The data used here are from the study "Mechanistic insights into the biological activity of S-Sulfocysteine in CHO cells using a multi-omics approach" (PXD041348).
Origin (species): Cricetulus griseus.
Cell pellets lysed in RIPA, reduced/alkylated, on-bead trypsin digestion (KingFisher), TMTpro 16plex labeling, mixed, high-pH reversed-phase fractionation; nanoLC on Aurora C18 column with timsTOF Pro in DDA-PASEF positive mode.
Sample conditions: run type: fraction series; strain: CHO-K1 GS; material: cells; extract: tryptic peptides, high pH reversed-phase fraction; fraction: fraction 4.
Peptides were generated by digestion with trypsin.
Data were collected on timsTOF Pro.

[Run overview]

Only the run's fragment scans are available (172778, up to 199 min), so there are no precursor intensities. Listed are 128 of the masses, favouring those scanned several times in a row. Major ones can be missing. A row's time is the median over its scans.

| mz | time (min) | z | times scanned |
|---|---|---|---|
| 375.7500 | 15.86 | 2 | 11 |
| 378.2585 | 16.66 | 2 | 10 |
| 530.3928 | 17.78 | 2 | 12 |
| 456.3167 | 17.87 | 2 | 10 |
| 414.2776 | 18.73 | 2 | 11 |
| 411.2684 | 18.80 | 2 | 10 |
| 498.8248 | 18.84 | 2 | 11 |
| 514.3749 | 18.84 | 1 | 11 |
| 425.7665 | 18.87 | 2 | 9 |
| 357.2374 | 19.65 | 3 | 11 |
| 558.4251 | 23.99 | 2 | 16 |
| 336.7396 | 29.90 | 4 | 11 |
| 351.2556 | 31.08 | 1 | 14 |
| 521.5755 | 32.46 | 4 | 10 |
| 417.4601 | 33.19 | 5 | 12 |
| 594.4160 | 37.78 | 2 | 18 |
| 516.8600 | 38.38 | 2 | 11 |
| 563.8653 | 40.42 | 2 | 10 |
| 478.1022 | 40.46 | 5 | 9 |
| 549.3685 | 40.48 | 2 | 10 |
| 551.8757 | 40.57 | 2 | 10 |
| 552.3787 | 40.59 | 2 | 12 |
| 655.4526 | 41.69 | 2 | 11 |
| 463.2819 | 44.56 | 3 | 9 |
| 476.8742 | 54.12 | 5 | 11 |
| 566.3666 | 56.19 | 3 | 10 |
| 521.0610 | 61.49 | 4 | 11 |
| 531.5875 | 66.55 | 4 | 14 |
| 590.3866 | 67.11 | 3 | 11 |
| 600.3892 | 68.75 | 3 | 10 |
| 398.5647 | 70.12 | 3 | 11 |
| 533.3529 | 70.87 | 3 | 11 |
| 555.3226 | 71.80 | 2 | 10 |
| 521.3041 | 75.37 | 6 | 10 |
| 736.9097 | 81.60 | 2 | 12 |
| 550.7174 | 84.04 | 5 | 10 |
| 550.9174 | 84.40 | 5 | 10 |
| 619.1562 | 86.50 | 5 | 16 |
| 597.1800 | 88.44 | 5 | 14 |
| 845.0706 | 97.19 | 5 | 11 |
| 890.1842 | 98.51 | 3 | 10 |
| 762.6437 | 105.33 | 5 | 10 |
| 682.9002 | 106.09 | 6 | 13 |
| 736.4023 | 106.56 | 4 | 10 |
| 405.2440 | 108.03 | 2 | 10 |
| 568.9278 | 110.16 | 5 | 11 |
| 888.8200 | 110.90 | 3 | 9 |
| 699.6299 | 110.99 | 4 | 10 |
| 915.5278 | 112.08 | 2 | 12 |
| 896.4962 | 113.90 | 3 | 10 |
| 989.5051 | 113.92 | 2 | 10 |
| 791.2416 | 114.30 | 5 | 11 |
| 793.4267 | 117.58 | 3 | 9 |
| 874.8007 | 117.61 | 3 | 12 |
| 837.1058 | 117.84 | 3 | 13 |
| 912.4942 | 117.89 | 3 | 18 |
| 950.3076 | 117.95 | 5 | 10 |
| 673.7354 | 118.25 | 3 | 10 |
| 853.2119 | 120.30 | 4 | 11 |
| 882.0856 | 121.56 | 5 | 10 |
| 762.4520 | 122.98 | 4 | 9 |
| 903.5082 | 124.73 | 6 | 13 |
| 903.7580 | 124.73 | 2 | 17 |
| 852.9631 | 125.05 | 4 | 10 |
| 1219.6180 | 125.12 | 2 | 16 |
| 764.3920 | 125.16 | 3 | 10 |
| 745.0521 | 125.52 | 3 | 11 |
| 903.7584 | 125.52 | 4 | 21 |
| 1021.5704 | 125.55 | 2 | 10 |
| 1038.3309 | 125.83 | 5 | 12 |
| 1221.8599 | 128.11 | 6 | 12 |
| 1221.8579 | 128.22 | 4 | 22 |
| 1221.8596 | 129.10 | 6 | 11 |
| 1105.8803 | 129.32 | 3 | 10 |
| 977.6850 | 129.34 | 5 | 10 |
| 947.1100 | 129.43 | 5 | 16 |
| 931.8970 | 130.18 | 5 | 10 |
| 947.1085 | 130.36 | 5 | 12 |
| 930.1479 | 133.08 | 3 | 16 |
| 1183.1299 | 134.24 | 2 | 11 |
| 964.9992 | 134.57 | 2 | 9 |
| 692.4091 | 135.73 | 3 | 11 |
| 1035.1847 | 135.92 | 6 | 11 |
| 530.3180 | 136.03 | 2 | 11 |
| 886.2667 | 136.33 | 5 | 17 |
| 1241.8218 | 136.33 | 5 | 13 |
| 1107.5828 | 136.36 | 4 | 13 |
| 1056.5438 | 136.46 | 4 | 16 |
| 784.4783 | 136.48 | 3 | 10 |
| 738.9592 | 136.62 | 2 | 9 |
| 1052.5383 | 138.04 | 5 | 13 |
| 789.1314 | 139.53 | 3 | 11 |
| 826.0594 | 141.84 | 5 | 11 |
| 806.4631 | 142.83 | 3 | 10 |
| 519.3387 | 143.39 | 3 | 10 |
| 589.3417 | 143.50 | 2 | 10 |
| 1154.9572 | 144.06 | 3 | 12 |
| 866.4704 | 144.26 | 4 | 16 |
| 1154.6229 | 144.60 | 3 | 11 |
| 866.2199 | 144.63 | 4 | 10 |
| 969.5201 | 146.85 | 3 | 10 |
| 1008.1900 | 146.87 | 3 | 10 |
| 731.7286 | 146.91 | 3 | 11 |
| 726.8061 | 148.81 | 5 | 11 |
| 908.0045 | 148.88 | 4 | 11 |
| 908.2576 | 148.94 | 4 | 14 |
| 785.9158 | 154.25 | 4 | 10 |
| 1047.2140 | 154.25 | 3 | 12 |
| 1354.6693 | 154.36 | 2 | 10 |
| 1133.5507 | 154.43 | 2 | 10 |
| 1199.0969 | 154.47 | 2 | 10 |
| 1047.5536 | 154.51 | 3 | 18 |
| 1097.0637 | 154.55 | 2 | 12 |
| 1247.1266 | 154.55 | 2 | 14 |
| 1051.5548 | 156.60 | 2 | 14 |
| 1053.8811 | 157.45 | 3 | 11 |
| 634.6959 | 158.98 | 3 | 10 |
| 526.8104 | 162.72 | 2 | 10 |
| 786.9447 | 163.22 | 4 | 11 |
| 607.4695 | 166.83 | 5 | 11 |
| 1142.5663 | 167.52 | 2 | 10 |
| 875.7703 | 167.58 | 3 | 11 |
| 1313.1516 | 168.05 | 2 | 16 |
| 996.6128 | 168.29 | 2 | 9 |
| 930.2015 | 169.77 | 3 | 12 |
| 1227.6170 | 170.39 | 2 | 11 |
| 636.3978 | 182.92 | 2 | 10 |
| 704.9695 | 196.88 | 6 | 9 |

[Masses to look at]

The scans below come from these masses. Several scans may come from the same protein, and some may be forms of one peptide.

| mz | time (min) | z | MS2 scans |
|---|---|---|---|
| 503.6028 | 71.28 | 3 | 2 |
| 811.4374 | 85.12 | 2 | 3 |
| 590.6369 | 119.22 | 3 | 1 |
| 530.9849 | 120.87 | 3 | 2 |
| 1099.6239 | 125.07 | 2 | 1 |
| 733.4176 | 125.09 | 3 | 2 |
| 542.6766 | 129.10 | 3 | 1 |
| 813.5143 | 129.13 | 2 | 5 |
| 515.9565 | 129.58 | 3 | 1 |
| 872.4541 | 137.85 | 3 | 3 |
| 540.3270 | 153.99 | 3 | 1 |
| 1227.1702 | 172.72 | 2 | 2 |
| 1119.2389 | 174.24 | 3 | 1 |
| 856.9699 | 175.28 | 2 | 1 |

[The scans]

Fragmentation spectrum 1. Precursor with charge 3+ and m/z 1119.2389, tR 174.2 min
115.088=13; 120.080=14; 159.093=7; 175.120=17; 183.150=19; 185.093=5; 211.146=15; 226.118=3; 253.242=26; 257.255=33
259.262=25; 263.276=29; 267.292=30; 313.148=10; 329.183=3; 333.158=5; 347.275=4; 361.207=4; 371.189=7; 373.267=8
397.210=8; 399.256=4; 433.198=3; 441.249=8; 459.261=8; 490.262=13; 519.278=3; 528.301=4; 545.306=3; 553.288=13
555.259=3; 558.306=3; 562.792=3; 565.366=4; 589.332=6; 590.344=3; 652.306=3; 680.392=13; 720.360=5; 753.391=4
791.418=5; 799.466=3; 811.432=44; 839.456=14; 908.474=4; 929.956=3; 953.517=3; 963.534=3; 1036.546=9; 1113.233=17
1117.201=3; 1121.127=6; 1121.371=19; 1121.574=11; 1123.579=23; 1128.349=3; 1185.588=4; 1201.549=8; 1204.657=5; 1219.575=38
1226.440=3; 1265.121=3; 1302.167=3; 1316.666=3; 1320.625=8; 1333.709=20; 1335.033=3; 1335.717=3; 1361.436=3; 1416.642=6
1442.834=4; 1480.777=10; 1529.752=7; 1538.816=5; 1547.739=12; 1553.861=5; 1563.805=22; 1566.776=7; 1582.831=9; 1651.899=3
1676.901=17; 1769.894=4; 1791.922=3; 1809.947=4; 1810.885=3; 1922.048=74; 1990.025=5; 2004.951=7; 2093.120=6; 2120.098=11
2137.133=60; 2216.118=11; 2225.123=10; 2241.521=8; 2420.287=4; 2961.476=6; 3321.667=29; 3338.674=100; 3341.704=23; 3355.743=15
Best match: [TMTpro]-FLDMPQSPLFTLNLNTPESWMVESVR (99%)
Source protein: UDP-glucose:glycoprotein glucosyltransferase 1 (Uggt1, A0A9J7EYJ7)
Identified fragments:
120.080  Imm-F
159.093  Imm-W
175.120  y(1)
183.150  int. PL-CO
185.093  int. SP
211.146  int. PL
226.118  int. PQ
313.148  int. PQS
329.183  int. TLN
459.261  int. PLFT
490.262  y(4)
565.366  b(2)
589.332  y(5)
652.306  y(11)-NH3²⁺
680.392  b(3)
720.360  y(6)
811.432  b(4)
908.474  b(5)
929.956  y(16)-NH3²⁺
1036.546  b(6)
1113.233  p-H2O³⁺
1123.579  b(7)
1201.549  y(10)-H2O
1219.575  y(10)
1316.666  b(9)-NH3
1320.625  y(11)
1333.709  b(9)
1416.642  y(12)-H2O
1480.777  b(10)
1529.752  y(13)-H2O
1547.739  y(13)
1563.805  b(11)-H2O
1676.901  b(12)-H2O
1791.922  b(13)-NH3
1922.048  b(14)
2004.951  y(17)-H2O
2120.098  b(16)-NH3
2137.133  b(16)
2216.118  y(19)-NH3

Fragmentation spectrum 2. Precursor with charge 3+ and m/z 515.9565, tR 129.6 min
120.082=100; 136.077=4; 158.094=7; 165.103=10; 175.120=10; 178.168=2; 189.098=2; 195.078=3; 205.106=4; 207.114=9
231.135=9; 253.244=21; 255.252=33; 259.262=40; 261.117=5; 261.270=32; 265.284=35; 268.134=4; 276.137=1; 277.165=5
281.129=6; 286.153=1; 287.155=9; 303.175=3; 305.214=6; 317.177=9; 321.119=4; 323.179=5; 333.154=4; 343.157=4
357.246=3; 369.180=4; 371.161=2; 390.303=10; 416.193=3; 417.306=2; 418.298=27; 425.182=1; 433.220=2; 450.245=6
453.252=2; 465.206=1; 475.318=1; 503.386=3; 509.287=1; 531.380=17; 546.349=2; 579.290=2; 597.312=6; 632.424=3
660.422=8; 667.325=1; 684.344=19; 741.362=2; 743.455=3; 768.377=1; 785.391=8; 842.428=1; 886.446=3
Best match: [TMTpro]-ILETTSFFQR (99%)
Source protein: UDP-glucose:glycoprotein glucosyltransferase 1 (Uggt1, A0A9J7EYJ7)
Identified fragments:
120.082  Imm-F
158.094  y(1)-NH3
175.120  y(1)
286.153  y(2)-NH3
303.175  y(2)
305.214  whole tag
390.303  a(1)
418.298  b(1)
433.220  y(3)-NH3
450.245  y(3)
503.386  a(2)
531.380  b(2)
597.312  y(4)
632.424  a(3)
660.422  b(3)
684.344  y(5)
743.455  b(4)-H2O
785.391  y(6)
886.446  y(7)

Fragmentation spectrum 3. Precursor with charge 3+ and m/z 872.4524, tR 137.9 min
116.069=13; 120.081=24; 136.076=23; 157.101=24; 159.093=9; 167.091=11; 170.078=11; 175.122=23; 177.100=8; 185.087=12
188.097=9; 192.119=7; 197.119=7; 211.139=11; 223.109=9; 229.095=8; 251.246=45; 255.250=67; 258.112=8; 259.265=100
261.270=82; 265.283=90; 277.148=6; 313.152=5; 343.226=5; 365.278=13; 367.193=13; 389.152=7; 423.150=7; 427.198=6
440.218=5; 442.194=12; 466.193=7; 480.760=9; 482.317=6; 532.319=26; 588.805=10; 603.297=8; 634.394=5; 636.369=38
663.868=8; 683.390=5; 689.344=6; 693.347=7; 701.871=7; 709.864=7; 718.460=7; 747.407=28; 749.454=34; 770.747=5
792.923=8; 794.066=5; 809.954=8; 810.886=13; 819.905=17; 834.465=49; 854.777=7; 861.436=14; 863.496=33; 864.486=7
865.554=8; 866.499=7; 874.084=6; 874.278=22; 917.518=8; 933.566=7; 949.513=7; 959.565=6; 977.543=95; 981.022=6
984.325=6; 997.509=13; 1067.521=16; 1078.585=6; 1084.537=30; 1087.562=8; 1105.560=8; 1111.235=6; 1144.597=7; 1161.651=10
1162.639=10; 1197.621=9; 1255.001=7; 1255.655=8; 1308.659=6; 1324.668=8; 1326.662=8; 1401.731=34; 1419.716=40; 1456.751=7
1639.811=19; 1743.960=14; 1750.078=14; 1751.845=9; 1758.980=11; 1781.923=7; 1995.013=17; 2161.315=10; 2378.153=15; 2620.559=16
Best match: [TMTpro]-ISMINNPSQEISYSNTPIFR (99%)
Source protein: UDP-glucose:glycoprotein glucosyltransferase 1 (Uggt1, A0A9J7EYJ7)
Identified fragments:
120.081  Imm-F
136.076  Imm-Y
175.122  y(1)
313.152  int. PSQ
442.194  int. PSQE
466.193  int. YSNT
532.319  y(4)
636.369  b(3)
747.407  y(6)
749.454  b(4)
819.905  y(14)²⁺
863.496  b(5)
977.543  b(6)
997.509  y(8)
1067.521  y(9)-NH3
1084.537  y(9)
1144.597  b(8)-NH3
1197.621  y(10)
1308.659  y(11)-H2O
1326.662  y(11)
1781.923  b(13)

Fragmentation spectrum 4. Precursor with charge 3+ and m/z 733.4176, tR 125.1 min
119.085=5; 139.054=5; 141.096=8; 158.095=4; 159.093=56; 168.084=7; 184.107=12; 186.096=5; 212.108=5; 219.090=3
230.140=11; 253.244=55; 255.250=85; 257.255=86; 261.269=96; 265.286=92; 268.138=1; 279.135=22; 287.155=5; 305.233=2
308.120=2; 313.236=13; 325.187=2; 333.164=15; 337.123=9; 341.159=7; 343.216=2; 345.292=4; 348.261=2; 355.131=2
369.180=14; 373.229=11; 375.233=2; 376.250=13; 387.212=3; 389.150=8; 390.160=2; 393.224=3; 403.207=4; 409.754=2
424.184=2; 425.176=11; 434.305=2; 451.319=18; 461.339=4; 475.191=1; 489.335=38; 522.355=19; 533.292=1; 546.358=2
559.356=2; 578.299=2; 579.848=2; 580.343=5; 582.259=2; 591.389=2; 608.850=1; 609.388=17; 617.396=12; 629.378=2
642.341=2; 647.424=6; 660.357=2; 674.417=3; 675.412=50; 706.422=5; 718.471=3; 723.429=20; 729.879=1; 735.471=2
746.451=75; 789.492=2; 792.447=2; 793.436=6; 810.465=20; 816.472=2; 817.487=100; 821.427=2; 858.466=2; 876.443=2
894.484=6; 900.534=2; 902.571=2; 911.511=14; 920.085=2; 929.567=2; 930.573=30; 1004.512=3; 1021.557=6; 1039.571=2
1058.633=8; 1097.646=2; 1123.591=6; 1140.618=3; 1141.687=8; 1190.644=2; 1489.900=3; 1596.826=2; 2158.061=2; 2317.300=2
Best match: [TMTpro]-AIWAALQTQTSNSAK[TMTpro] (99%)
Source protein: UDP-glucose:glycoprotein glucosyltransferase 1 (Uggt1, A0A9J7EYJ7)
Identified fragments:
159.093  Imm-W
376.250  b(1)
390.160  int. TSNS
451.319  y(1)
461.339  a(2)
489.335  b(2)
522.355  y(2)
609.388  y(3)
647.424  a(3)
675.412  b(3)
723.429  y(4)
746.451  b(4)
789.492  a(5)
792.447  y(5)-H2O
793.436  y(5)-NH3
810.465  y(5)
817.487  b(5)
894.484  y(6)-NH3
902.571  a(6)
911.511  y(6)
930.573  b(6)
1021.557  y(7)-H2O
1039.571  y(7)
1058.633  b(7)
1123.591  y(8)-NH3
1140.618  y(8)

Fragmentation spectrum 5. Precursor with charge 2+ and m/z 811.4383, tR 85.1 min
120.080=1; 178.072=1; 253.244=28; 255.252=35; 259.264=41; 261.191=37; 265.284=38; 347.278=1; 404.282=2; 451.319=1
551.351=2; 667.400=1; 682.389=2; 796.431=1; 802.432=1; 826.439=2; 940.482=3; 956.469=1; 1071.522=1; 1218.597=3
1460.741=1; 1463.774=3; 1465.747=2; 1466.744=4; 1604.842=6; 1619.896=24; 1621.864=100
Best match: [TMTpro]-VFMNC[Carbamidomethyl]QSK[TMTpro] (90%)
Source protein: UDP-glucose:glycoprotein glucosyltransferase 1 (Uggt1, A0A9J7EYJ7)
Identified fragments:
120.080  Imm-F
404.282  b(1)
451.319  y(1)
551.351  b(2)
682.389  b(3)
796.431  b(4)
802.432  p-H2O²⁺
826.439  y(4)
940.482  y(5)
956.469  b(5)
1071.522  y(6)
1218.597  y(7)
1621.864  p

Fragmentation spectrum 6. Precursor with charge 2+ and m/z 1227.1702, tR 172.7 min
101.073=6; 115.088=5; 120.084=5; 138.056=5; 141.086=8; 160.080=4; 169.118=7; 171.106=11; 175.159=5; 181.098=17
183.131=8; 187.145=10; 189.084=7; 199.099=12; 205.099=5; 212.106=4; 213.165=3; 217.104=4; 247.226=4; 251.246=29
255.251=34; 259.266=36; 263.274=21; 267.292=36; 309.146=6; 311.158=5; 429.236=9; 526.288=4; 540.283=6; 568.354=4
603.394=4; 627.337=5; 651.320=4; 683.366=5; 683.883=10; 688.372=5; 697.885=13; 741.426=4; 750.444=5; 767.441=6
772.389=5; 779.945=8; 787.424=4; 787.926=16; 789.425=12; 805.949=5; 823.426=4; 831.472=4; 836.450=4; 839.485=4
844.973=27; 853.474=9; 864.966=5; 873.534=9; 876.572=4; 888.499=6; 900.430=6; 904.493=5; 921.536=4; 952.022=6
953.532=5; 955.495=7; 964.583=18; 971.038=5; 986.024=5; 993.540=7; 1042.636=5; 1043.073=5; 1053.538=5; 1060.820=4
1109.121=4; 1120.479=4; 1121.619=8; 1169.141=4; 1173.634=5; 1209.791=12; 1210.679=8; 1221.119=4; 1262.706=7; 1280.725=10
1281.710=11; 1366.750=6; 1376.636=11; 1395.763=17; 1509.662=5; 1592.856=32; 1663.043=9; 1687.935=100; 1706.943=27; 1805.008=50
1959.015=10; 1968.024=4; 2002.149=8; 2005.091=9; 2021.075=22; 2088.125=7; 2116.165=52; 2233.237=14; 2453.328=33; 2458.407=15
Best match: [TMTpro]-GLQFTLGTSANPTIVDTIVMA (40%)
Source protein: UDP-glucose:glycoprotein glucosyltransferase 1 (Uggt1, A0A9J7EYJ7), if the peptide is right
Identified fragments:
429.236  int. TIVD
526.288  int. PTIVD
627.337  int. PTIVDT
750.444  b(4)
964.583  b(6)
1173.634  y(11)
1262.706  b(10)-H2O
1280.725  b(10)
1592.856  b(13)
1687.935  b(14)-H2O
1805.008  b(15)
2021.075  b(17)
2116.165  b(18)-H2O
2233.237  b(19)
2453.328  p

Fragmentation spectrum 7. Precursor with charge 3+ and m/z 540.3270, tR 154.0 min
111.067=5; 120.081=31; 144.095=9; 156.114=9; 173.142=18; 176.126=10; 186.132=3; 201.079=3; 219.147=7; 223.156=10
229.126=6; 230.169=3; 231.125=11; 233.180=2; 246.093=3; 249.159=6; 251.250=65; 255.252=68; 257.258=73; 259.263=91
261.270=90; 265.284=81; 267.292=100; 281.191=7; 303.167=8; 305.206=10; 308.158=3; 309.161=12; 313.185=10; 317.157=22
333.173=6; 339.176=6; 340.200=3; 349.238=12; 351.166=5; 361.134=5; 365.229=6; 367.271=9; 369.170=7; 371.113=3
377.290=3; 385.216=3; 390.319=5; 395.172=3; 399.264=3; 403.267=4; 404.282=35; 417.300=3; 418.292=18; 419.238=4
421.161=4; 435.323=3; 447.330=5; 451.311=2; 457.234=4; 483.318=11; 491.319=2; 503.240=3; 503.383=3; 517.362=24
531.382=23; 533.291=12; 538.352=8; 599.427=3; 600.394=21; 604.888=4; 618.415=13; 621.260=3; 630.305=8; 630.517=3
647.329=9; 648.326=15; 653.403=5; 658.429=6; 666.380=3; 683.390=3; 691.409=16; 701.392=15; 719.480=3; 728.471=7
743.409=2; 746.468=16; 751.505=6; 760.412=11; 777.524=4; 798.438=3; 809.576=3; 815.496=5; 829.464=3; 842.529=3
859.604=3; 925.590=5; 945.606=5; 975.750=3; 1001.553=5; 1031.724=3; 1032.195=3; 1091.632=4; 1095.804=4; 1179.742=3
Best match: [TMTpro]-VLTQLINMNLR (90%)
Source protein: UDP-glucose:glycoprotein glucosyltransferase 1 (Uggt1, A0A9J7EYJ7)
Identified fragments:
385.216  y(3)-NH3
404.282  b(1)
517.362  b(2)
533.291  y(4)
618.415  b(3)
630.305  y(5)-NH3
647.329  y(5)
728.471  b(4)-H2O
746.468  b(4)
760.412  y(6)
842.529  b(5)-NH3
1001.553  y(8)

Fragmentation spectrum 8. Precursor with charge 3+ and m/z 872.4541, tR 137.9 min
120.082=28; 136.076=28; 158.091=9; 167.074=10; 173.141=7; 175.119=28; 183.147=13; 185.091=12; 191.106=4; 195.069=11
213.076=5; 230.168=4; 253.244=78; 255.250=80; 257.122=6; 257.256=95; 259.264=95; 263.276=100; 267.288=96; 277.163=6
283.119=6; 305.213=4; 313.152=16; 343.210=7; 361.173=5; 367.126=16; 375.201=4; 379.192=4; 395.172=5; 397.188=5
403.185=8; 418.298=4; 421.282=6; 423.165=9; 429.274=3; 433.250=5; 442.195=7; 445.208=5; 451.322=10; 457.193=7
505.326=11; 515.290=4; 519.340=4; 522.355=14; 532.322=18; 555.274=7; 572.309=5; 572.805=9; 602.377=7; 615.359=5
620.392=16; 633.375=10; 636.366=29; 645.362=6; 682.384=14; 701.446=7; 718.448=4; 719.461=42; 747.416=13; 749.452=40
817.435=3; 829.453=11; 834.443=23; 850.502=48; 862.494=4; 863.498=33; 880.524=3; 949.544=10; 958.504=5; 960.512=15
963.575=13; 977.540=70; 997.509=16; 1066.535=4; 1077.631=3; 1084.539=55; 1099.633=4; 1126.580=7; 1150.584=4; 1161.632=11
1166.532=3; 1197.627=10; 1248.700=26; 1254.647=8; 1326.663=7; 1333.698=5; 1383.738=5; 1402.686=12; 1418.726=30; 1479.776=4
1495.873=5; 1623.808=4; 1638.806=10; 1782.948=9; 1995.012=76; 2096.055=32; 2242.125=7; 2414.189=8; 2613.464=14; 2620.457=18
The same precursor as scan 3 and at about the same time. The peaks in common include that scan's b(6), y(1), y(4), y(6), y(8), y(9), y(10) and y(11).
Best match: [TMTpro]-ISMINNPSQEISYSNTPIFR (99%)
Source protein: UDP-glucose:glycoprotein glucosyltransferase 1 (Uggt1, A0A9J7EYJ7)
Identified fragments:
120.082  Imm-F
136.076  Imm-Y
158.091  y(1)-NH3
175.119  y(1)
305.213  whole tag
313.152  int. PSQ
418.298  b(1)
442.195  int. PSQE
505.326  b(2)
515.290  y(4)-NH3
532.322  y(4)
555.274  int. PSQEI
615.359  y(5)-H2O
633.375  y(5)
636.366  b(3)
747.416  y(6)
749.452  b(4)
834.443  y(7)
863.498  b(5)
949.544  a(6)
960.512  b(6)-NH3
977.540  b(6)
997.509  y(8)
1066.535  y(9)-H2O
1084.539  y(9)
1161.632  b(8)
1197.627  y(10)
1326.663  y(11)
1418.726  b(10)
1638.806  y(14)

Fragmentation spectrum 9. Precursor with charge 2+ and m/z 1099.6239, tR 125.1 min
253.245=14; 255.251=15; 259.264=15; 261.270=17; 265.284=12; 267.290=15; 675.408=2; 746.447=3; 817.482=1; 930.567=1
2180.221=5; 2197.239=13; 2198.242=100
The same neutral mass as scan 4, in a different charge state and at about the same time. Recurring here: that scan's b(3), b(4), b(5) and b(6).
Best match: [TMTpro]-AIWAALQTQTSNSAK[TMTpro] (90%)
Source protein: UDP-glucose:glycoprotein glucosyltransferase 1 (Uggt1, A0A9J7EYJ7)
Identified fragments:
675.408  b(3)
746.447  b(4)
817.482  b(5)
930.567  b(6)
2198.242  p

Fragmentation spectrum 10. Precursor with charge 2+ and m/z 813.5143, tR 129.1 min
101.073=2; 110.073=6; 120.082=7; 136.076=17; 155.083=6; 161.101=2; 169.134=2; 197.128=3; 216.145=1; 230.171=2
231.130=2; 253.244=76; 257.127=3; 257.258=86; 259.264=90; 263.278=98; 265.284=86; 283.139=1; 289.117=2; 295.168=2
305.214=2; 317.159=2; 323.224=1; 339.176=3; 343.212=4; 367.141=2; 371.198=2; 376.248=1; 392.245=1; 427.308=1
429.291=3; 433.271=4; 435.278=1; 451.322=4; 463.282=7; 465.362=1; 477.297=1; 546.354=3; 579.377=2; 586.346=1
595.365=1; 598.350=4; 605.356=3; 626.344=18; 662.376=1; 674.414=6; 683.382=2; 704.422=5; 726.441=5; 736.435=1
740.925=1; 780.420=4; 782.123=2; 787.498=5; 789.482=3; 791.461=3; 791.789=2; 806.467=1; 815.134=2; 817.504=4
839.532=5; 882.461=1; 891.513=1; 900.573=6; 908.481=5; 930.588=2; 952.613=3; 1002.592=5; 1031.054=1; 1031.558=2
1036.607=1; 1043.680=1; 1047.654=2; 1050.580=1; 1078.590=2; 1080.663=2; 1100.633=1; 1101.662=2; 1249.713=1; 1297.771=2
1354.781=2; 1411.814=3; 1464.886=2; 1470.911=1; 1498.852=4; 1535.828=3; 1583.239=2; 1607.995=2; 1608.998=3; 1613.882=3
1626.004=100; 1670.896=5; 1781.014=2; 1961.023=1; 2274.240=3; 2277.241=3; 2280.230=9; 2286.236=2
Best match: [TMTpro]-QLQILFQK[TMTpro] (90%)
Source protein: UDP-glucose:glycoprotein glucosyltransferase 1 (Uggt1, A0A9J7EYJ7)
Identified fragments:
120.082  Imm-F
305.214  whole tag
433.271  b(1)
451.322  y(1)
546.354  b(2)
579.377  y(2)
674.414  b(3)
726.441  y(3)
787.498  b(4)
839.532  y(4)
900.573  b(5)
952.613  y(5)
1047.654  b(6)
1080.663  y(6)

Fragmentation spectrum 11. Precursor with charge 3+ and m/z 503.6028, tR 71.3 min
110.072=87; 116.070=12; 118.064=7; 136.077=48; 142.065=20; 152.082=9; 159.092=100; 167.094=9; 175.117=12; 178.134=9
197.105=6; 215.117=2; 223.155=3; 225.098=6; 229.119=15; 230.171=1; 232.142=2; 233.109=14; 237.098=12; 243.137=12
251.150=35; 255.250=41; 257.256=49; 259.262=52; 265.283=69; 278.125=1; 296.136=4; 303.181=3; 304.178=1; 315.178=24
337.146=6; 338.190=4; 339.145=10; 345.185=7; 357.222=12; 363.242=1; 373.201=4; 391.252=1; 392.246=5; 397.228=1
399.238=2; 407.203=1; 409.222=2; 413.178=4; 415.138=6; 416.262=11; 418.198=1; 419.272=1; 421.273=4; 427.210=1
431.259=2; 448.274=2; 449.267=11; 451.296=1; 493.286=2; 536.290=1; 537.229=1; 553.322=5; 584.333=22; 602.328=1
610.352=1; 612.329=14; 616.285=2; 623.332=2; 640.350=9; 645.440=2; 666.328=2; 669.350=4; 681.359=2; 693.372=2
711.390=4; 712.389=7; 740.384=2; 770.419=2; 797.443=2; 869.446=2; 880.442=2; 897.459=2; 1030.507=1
Best match: [TMTpro]-SGYWASHLAGR (99%)
Source protein: UDP-glucose:glycoprotein glucosyltransferase 1 (Uggt1, A0A9J7EYJ7)
Identified fragments:
110.072  Imm-H
136.077  Imm-Y
159.092  Imm-W
175.117  y(1)
197.105  int. SH-CO
215.117  y(2)-NH3
223.155  int. HL-CO
225.098  int. SH
232.142  y(2)
251.150  int. HL
278.125  int. ASH-H2O
296.136  int. ASH
303.181  y(3)
392.246  b(1)
399.238  y(4)-NH3
409.222  int. ASHL
416.262  y(4)
421.273  a(2)
431.259  b(2)-H2O
449.267  b(2)
536.290  y(5)-NH3
553.322  y(5)
584.333  a(3)
612.329  b(3)
623.332  y(6)-NH3
640.350  y(6)
693.372  y(7)-H2O
711.390  y(7)
869.446  b(5)
880.442  y(8)-NH3
897.459  y(8)

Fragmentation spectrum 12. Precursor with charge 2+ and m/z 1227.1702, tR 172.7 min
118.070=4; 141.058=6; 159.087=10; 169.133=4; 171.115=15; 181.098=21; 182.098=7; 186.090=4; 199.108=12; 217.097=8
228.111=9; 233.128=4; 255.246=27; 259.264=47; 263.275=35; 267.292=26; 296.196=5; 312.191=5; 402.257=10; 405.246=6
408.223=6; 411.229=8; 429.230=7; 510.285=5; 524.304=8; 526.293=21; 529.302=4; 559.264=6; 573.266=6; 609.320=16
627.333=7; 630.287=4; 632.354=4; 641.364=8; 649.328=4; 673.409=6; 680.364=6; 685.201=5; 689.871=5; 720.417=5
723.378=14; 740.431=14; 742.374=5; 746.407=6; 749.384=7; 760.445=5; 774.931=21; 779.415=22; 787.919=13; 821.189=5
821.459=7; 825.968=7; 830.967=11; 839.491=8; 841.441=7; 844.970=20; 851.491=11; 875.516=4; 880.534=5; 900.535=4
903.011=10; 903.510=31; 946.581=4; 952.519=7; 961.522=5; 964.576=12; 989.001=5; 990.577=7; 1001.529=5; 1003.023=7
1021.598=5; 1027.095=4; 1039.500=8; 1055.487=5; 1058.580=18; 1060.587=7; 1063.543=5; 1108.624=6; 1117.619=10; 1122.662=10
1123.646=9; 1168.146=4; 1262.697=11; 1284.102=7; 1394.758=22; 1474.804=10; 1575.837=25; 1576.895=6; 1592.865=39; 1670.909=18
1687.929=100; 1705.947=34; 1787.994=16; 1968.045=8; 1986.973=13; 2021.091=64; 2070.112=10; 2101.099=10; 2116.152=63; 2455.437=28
Best match: [TMTpro]-GLQFTLGTSANPTIVDTIVMA (80%)
Source protein: UDP-glucose:glycoprotein glucosyltransferase 1 (Uggt1, A0A9J7EYJ7), if the peptide is right
Identified fragments:
312.191  int. PTI
627.333  int. PTIVDT
649.328  y(6)
851.491  b(5)
946.581  b(6)-H2O
964.576  b(6)
1021.598  b(7)
1122.662  b(8)
1262.697  b(10)-H2O
1394.758  b(11)
1474.804  b(12)-NH3
1575.837  b(13)-NH3
1592.865  b(13)
1687.929  b(14)-H2O
1705.947  b(14)
1787.994  b(15)-NH3
2021.091  b(17)
2116.152  b(18)-H2O

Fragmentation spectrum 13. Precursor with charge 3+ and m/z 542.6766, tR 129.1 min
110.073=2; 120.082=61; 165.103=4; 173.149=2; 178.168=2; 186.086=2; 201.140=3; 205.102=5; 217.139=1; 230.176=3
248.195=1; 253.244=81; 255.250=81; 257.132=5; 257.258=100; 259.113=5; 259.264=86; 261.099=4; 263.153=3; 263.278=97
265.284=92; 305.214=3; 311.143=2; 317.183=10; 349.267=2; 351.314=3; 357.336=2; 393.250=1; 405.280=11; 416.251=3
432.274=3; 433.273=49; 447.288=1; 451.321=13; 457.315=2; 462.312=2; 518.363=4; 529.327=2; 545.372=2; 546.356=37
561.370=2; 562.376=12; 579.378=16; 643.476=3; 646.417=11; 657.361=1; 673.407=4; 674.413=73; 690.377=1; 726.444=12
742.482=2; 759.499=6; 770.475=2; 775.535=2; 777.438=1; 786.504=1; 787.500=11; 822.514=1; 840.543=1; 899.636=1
Same neutral mass as scan 10, in a different charge state and at about the same time. The peaks in common include that scan's b(1), b(2), b(3), b(4), y(1), y(2) and y(3).
Best match: [TMTpro]-QLQILFQK[TMTpro] (99%)
Source protein: UDP-glucose:glycoprotein glucosyltransferase 1 (Uggt1, A0A9J7EYJ7)
Identified fragments:
120.082  Imm-F
305.214  whole tag
405.280  a(1)
433.273  b(1)
451.321  y(1)
518.363  a(2)
529.327  b(2)-NH3
546.356  b(2)
561.370  y(2)-H2O
579.378  y(2)
646.417  a(3)
674.413  b(3)
726.444  y(3)
759.499  a(4)
770.475  b(4)-NH3
787.500  b(4)

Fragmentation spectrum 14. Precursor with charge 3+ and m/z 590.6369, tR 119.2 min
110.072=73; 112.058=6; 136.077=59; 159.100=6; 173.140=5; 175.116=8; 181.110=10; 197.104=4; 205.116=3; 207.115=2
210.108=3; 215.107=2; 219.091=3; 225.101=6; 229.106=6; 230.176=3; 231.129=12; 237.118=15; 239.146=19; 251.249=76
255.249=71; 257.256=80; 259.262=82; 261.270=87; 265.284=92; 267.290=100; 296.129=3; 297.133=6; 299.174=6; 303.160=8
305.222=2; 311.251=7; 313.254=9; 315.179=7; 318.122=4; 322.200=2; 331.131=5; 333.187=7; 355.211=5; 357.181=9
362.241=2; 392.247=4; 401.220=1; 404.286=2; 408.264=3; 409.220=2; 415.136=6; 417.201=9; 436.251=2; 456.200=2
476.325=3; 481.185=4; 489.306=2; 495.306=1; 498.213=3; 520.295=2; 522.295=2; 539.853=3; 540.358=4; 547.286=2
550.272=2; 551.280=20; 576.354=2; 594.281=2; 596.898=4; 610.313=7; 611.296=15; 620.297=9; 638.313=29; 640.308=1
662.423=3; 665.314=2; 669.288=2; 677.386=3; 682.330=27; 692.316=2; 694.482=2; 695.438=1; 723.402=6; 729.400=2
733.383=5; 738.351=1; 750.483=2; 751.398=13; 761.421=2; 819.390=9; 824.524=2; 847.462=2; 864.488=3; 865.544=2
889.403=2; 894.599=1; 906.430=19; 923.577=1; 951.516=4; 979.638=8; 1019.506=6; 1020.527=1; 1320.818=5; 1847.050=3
Best match: [TMTpro]-MDSILSHALYC[Carbamidomethyl]R (99%)
Source protein: UDP-glucose:glycoprotein glucosyltransferase 1 (Uggt1, A0A9J7EYJ7)
Identified fragments:
110.072  Imm-H
136.077  Imm-Y
175.116  y(1)
318.122  y(2)-NH3
408.264  a(1)
409.220  int. LSHA
436.251  b(1)
481.185  y(3)-NH3
498.213  y(3)
551.280  b(2)
610.313  y(10)²⁺
611.296  y(4)
620.297  b(3)-H2O
638.313  b(3)
665.314  y(5)-NH3
682.330  y(5)
723.402  a(4)
733.383  b(4)-H2O
751.398  b(4)
819.390  y(6)
864.488  b(5)
889.403  y(7)-NH3
906.430  y(7)
951.516  b(6)
1019.506  y(8)

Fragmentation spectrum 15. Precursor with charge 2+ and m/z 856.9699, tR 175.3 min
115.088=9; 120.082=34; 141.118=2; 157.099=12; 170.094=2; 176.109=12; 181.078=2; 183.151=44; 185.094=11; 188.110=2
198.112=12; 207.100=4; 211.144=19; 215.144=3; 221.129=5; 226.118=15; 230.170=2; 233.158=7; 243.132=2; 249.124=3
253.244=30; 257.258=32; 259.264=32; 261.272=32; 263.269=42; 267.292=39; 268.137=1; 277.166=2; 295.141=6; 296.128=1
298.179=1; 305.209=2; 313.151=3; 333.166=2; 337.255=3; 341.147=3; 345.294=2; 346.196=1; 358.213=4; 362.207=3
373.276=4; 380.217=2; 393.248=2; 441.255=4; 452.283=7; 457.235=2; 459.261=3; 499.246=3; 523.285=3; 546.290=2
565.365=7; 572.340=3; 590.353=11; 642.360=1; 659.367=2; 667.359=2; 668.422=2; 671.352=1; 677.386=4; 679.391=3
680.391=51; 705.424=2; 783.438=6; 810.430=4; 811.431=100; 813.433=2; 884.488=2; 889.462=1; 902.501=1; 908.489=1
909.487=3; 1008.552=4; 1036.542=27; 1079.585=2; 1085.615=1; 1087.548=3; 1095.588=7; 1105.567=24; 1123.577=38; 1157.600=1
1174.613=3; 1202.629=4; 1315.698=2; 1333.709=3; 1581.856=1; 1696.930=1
Relative to scan 1, the neutral mass is about 1642.77 Da lighter. Shared peaks include scan 1's b(2), b(3), b(4), b(5), b(6), b(7) and b(9).
Best match: [TMTpro]-FLDMPQSPLFTL (99%)
Source protein: UDP-glucose:glycoprotein glucosyltransferase 1 (Uggt1, A0A9J7EYJ7)
Identified fragments:
120.082  Imm-F
211.144  int. PL
221.129  int. FT-CO
226.118  int. PQ
249.124  int. FT
295.141  int. PQS-H2O
313.151  int. PQS
358.213  int. PLF
362.207  y(3)-H2O
380.217  y(3)
452.283  b(1)
459.261  int. PLFT
523.285  int. PQSPL
565.365  b(2)
572.340  y(5)-H2O
590.353  y(5)
659.367  y(6)-H2O
677.386  y(6)
680.391  b(3)
783.438  a(4)
811.431  b(4)
884.488  y(8)-H2O
902.501  y(8)
908.489  b(5)
1008.552  a(6)
1036.542  b(6)
1105.567  b(7)-H2O
1123.577  b(7)
1202.629  b(8)-H2O
1315.698  b(9)-H2O
1333.709  b(9)

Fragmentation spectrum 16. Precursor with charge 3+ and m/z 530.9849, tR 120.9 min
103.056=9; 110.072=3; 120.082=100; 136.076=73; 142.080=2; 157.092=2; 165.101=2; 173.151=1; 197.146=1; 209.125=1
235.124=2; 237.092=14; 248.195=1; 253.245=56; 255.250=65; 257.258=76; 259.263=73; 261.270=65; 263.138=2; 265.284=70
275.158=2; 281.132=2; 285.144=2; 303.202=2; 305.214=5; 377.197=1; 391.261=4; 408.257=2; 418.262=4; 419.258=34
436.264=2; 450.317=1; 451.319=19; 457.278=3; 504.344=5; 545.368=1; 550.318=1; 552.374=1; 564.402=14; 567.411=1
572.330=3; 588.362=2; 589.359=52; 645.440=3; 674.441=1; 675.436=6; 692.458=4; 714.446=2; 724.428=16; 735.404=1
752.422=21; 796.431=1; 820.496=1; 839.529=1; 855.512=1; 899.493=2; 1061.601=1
Best match: [TMTpro]-NLGYFQLK[TMTpro] (99%)
Source protein: UDP-glucose:glycoprotein glucosyltransferase 1 (Uggt1, A0A9J7EYJ7)
Identified fragments:
120.082  Imm-F
136.076  Imm-Y
305.214  whole tag
391.261  a(1)
419.258  b(1)
451.319  y(1)
504.344  a(2)
564.402  y(2)
572.330  b(3)-NH3
589.359  b(3)
675.436  y(3)-NH3
692.458  y(3)
724.428  a(4)
735.404  b(4)-NH3
752.422  b(4)
839.529  y(4)
899.493  b(5)

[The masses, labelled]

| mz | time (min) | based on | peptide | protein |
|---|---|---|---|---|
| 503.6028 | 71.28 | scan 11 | [TMTpro]-SGYWASHLAGR | Uggt1 |
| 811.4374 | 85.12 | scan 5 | [TMTpro]-VFMNC[Carbamidomethyl]QSK[TMTpro] | Uggt1 |
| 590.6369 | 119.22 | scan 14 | [TMTpro]-MDSILSHALYC[Carbamidomethyl]R | Uggt1 |
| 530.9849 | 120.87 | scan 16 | [TMTpro]-NLGYFQLK[TMTpro] | Uggt1 |
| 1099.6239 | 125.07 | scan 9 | [TMTpro]-AIWAALQTQTSNSAK[TMTpro] | Uggt1 |
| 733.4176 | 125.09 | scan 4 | [TMTpro]-AIWAALQTQTSNSAK[TMTpro] | Uggt1 |
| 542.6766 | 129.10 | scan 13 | [TMTpro]-QLQILFQK[TMTpro] | Uggt1 |
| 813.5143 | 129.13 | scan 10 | [TMTpro]-QLQILFQK[TMTpro] | Uggt1 |
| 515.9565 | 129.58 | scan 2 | [TMTpro]-ILETTSFFQR | Uggt1 |
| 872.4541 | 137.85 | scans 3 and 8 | [TMTpro]-ISMINNPSQEISYSNTPIFR | Uggt1 |
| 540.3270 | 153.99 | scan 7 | [TMTpro]-VLTQLINMNLR | Uggt1 |
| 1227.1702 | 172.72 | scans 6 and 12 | [TMTpro]-GLQFTLGTSANPTIVDTIVMA (uncertain) | Uggt1, if the peptide is right |
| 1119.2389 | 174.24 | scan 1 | [TMTpro]-FLDMPQSPLFTLNLNTPESWMVESVR | Uggt1 |
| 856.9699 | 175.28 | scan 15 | [TMTpro]-FLDMPQSPLFTL | Uggt1 |

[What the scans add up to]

- Scans 1, 2, 3, 4, 5, 7, 8, 9, 10, 11, 13, 14, 15 and 16: 11 peptides of UDP-glucose:glycoprotein glucosyltransferase 1 (Uggt1, A0A9J7EYJ7). These scans cover residues 669-678, 803-837, 880-891, 1019-1037, 1071-1096, 1160-1167, 1410-1420 and 1532-1539 of its 1555 residues. Scans 6 and 12 may belong here too.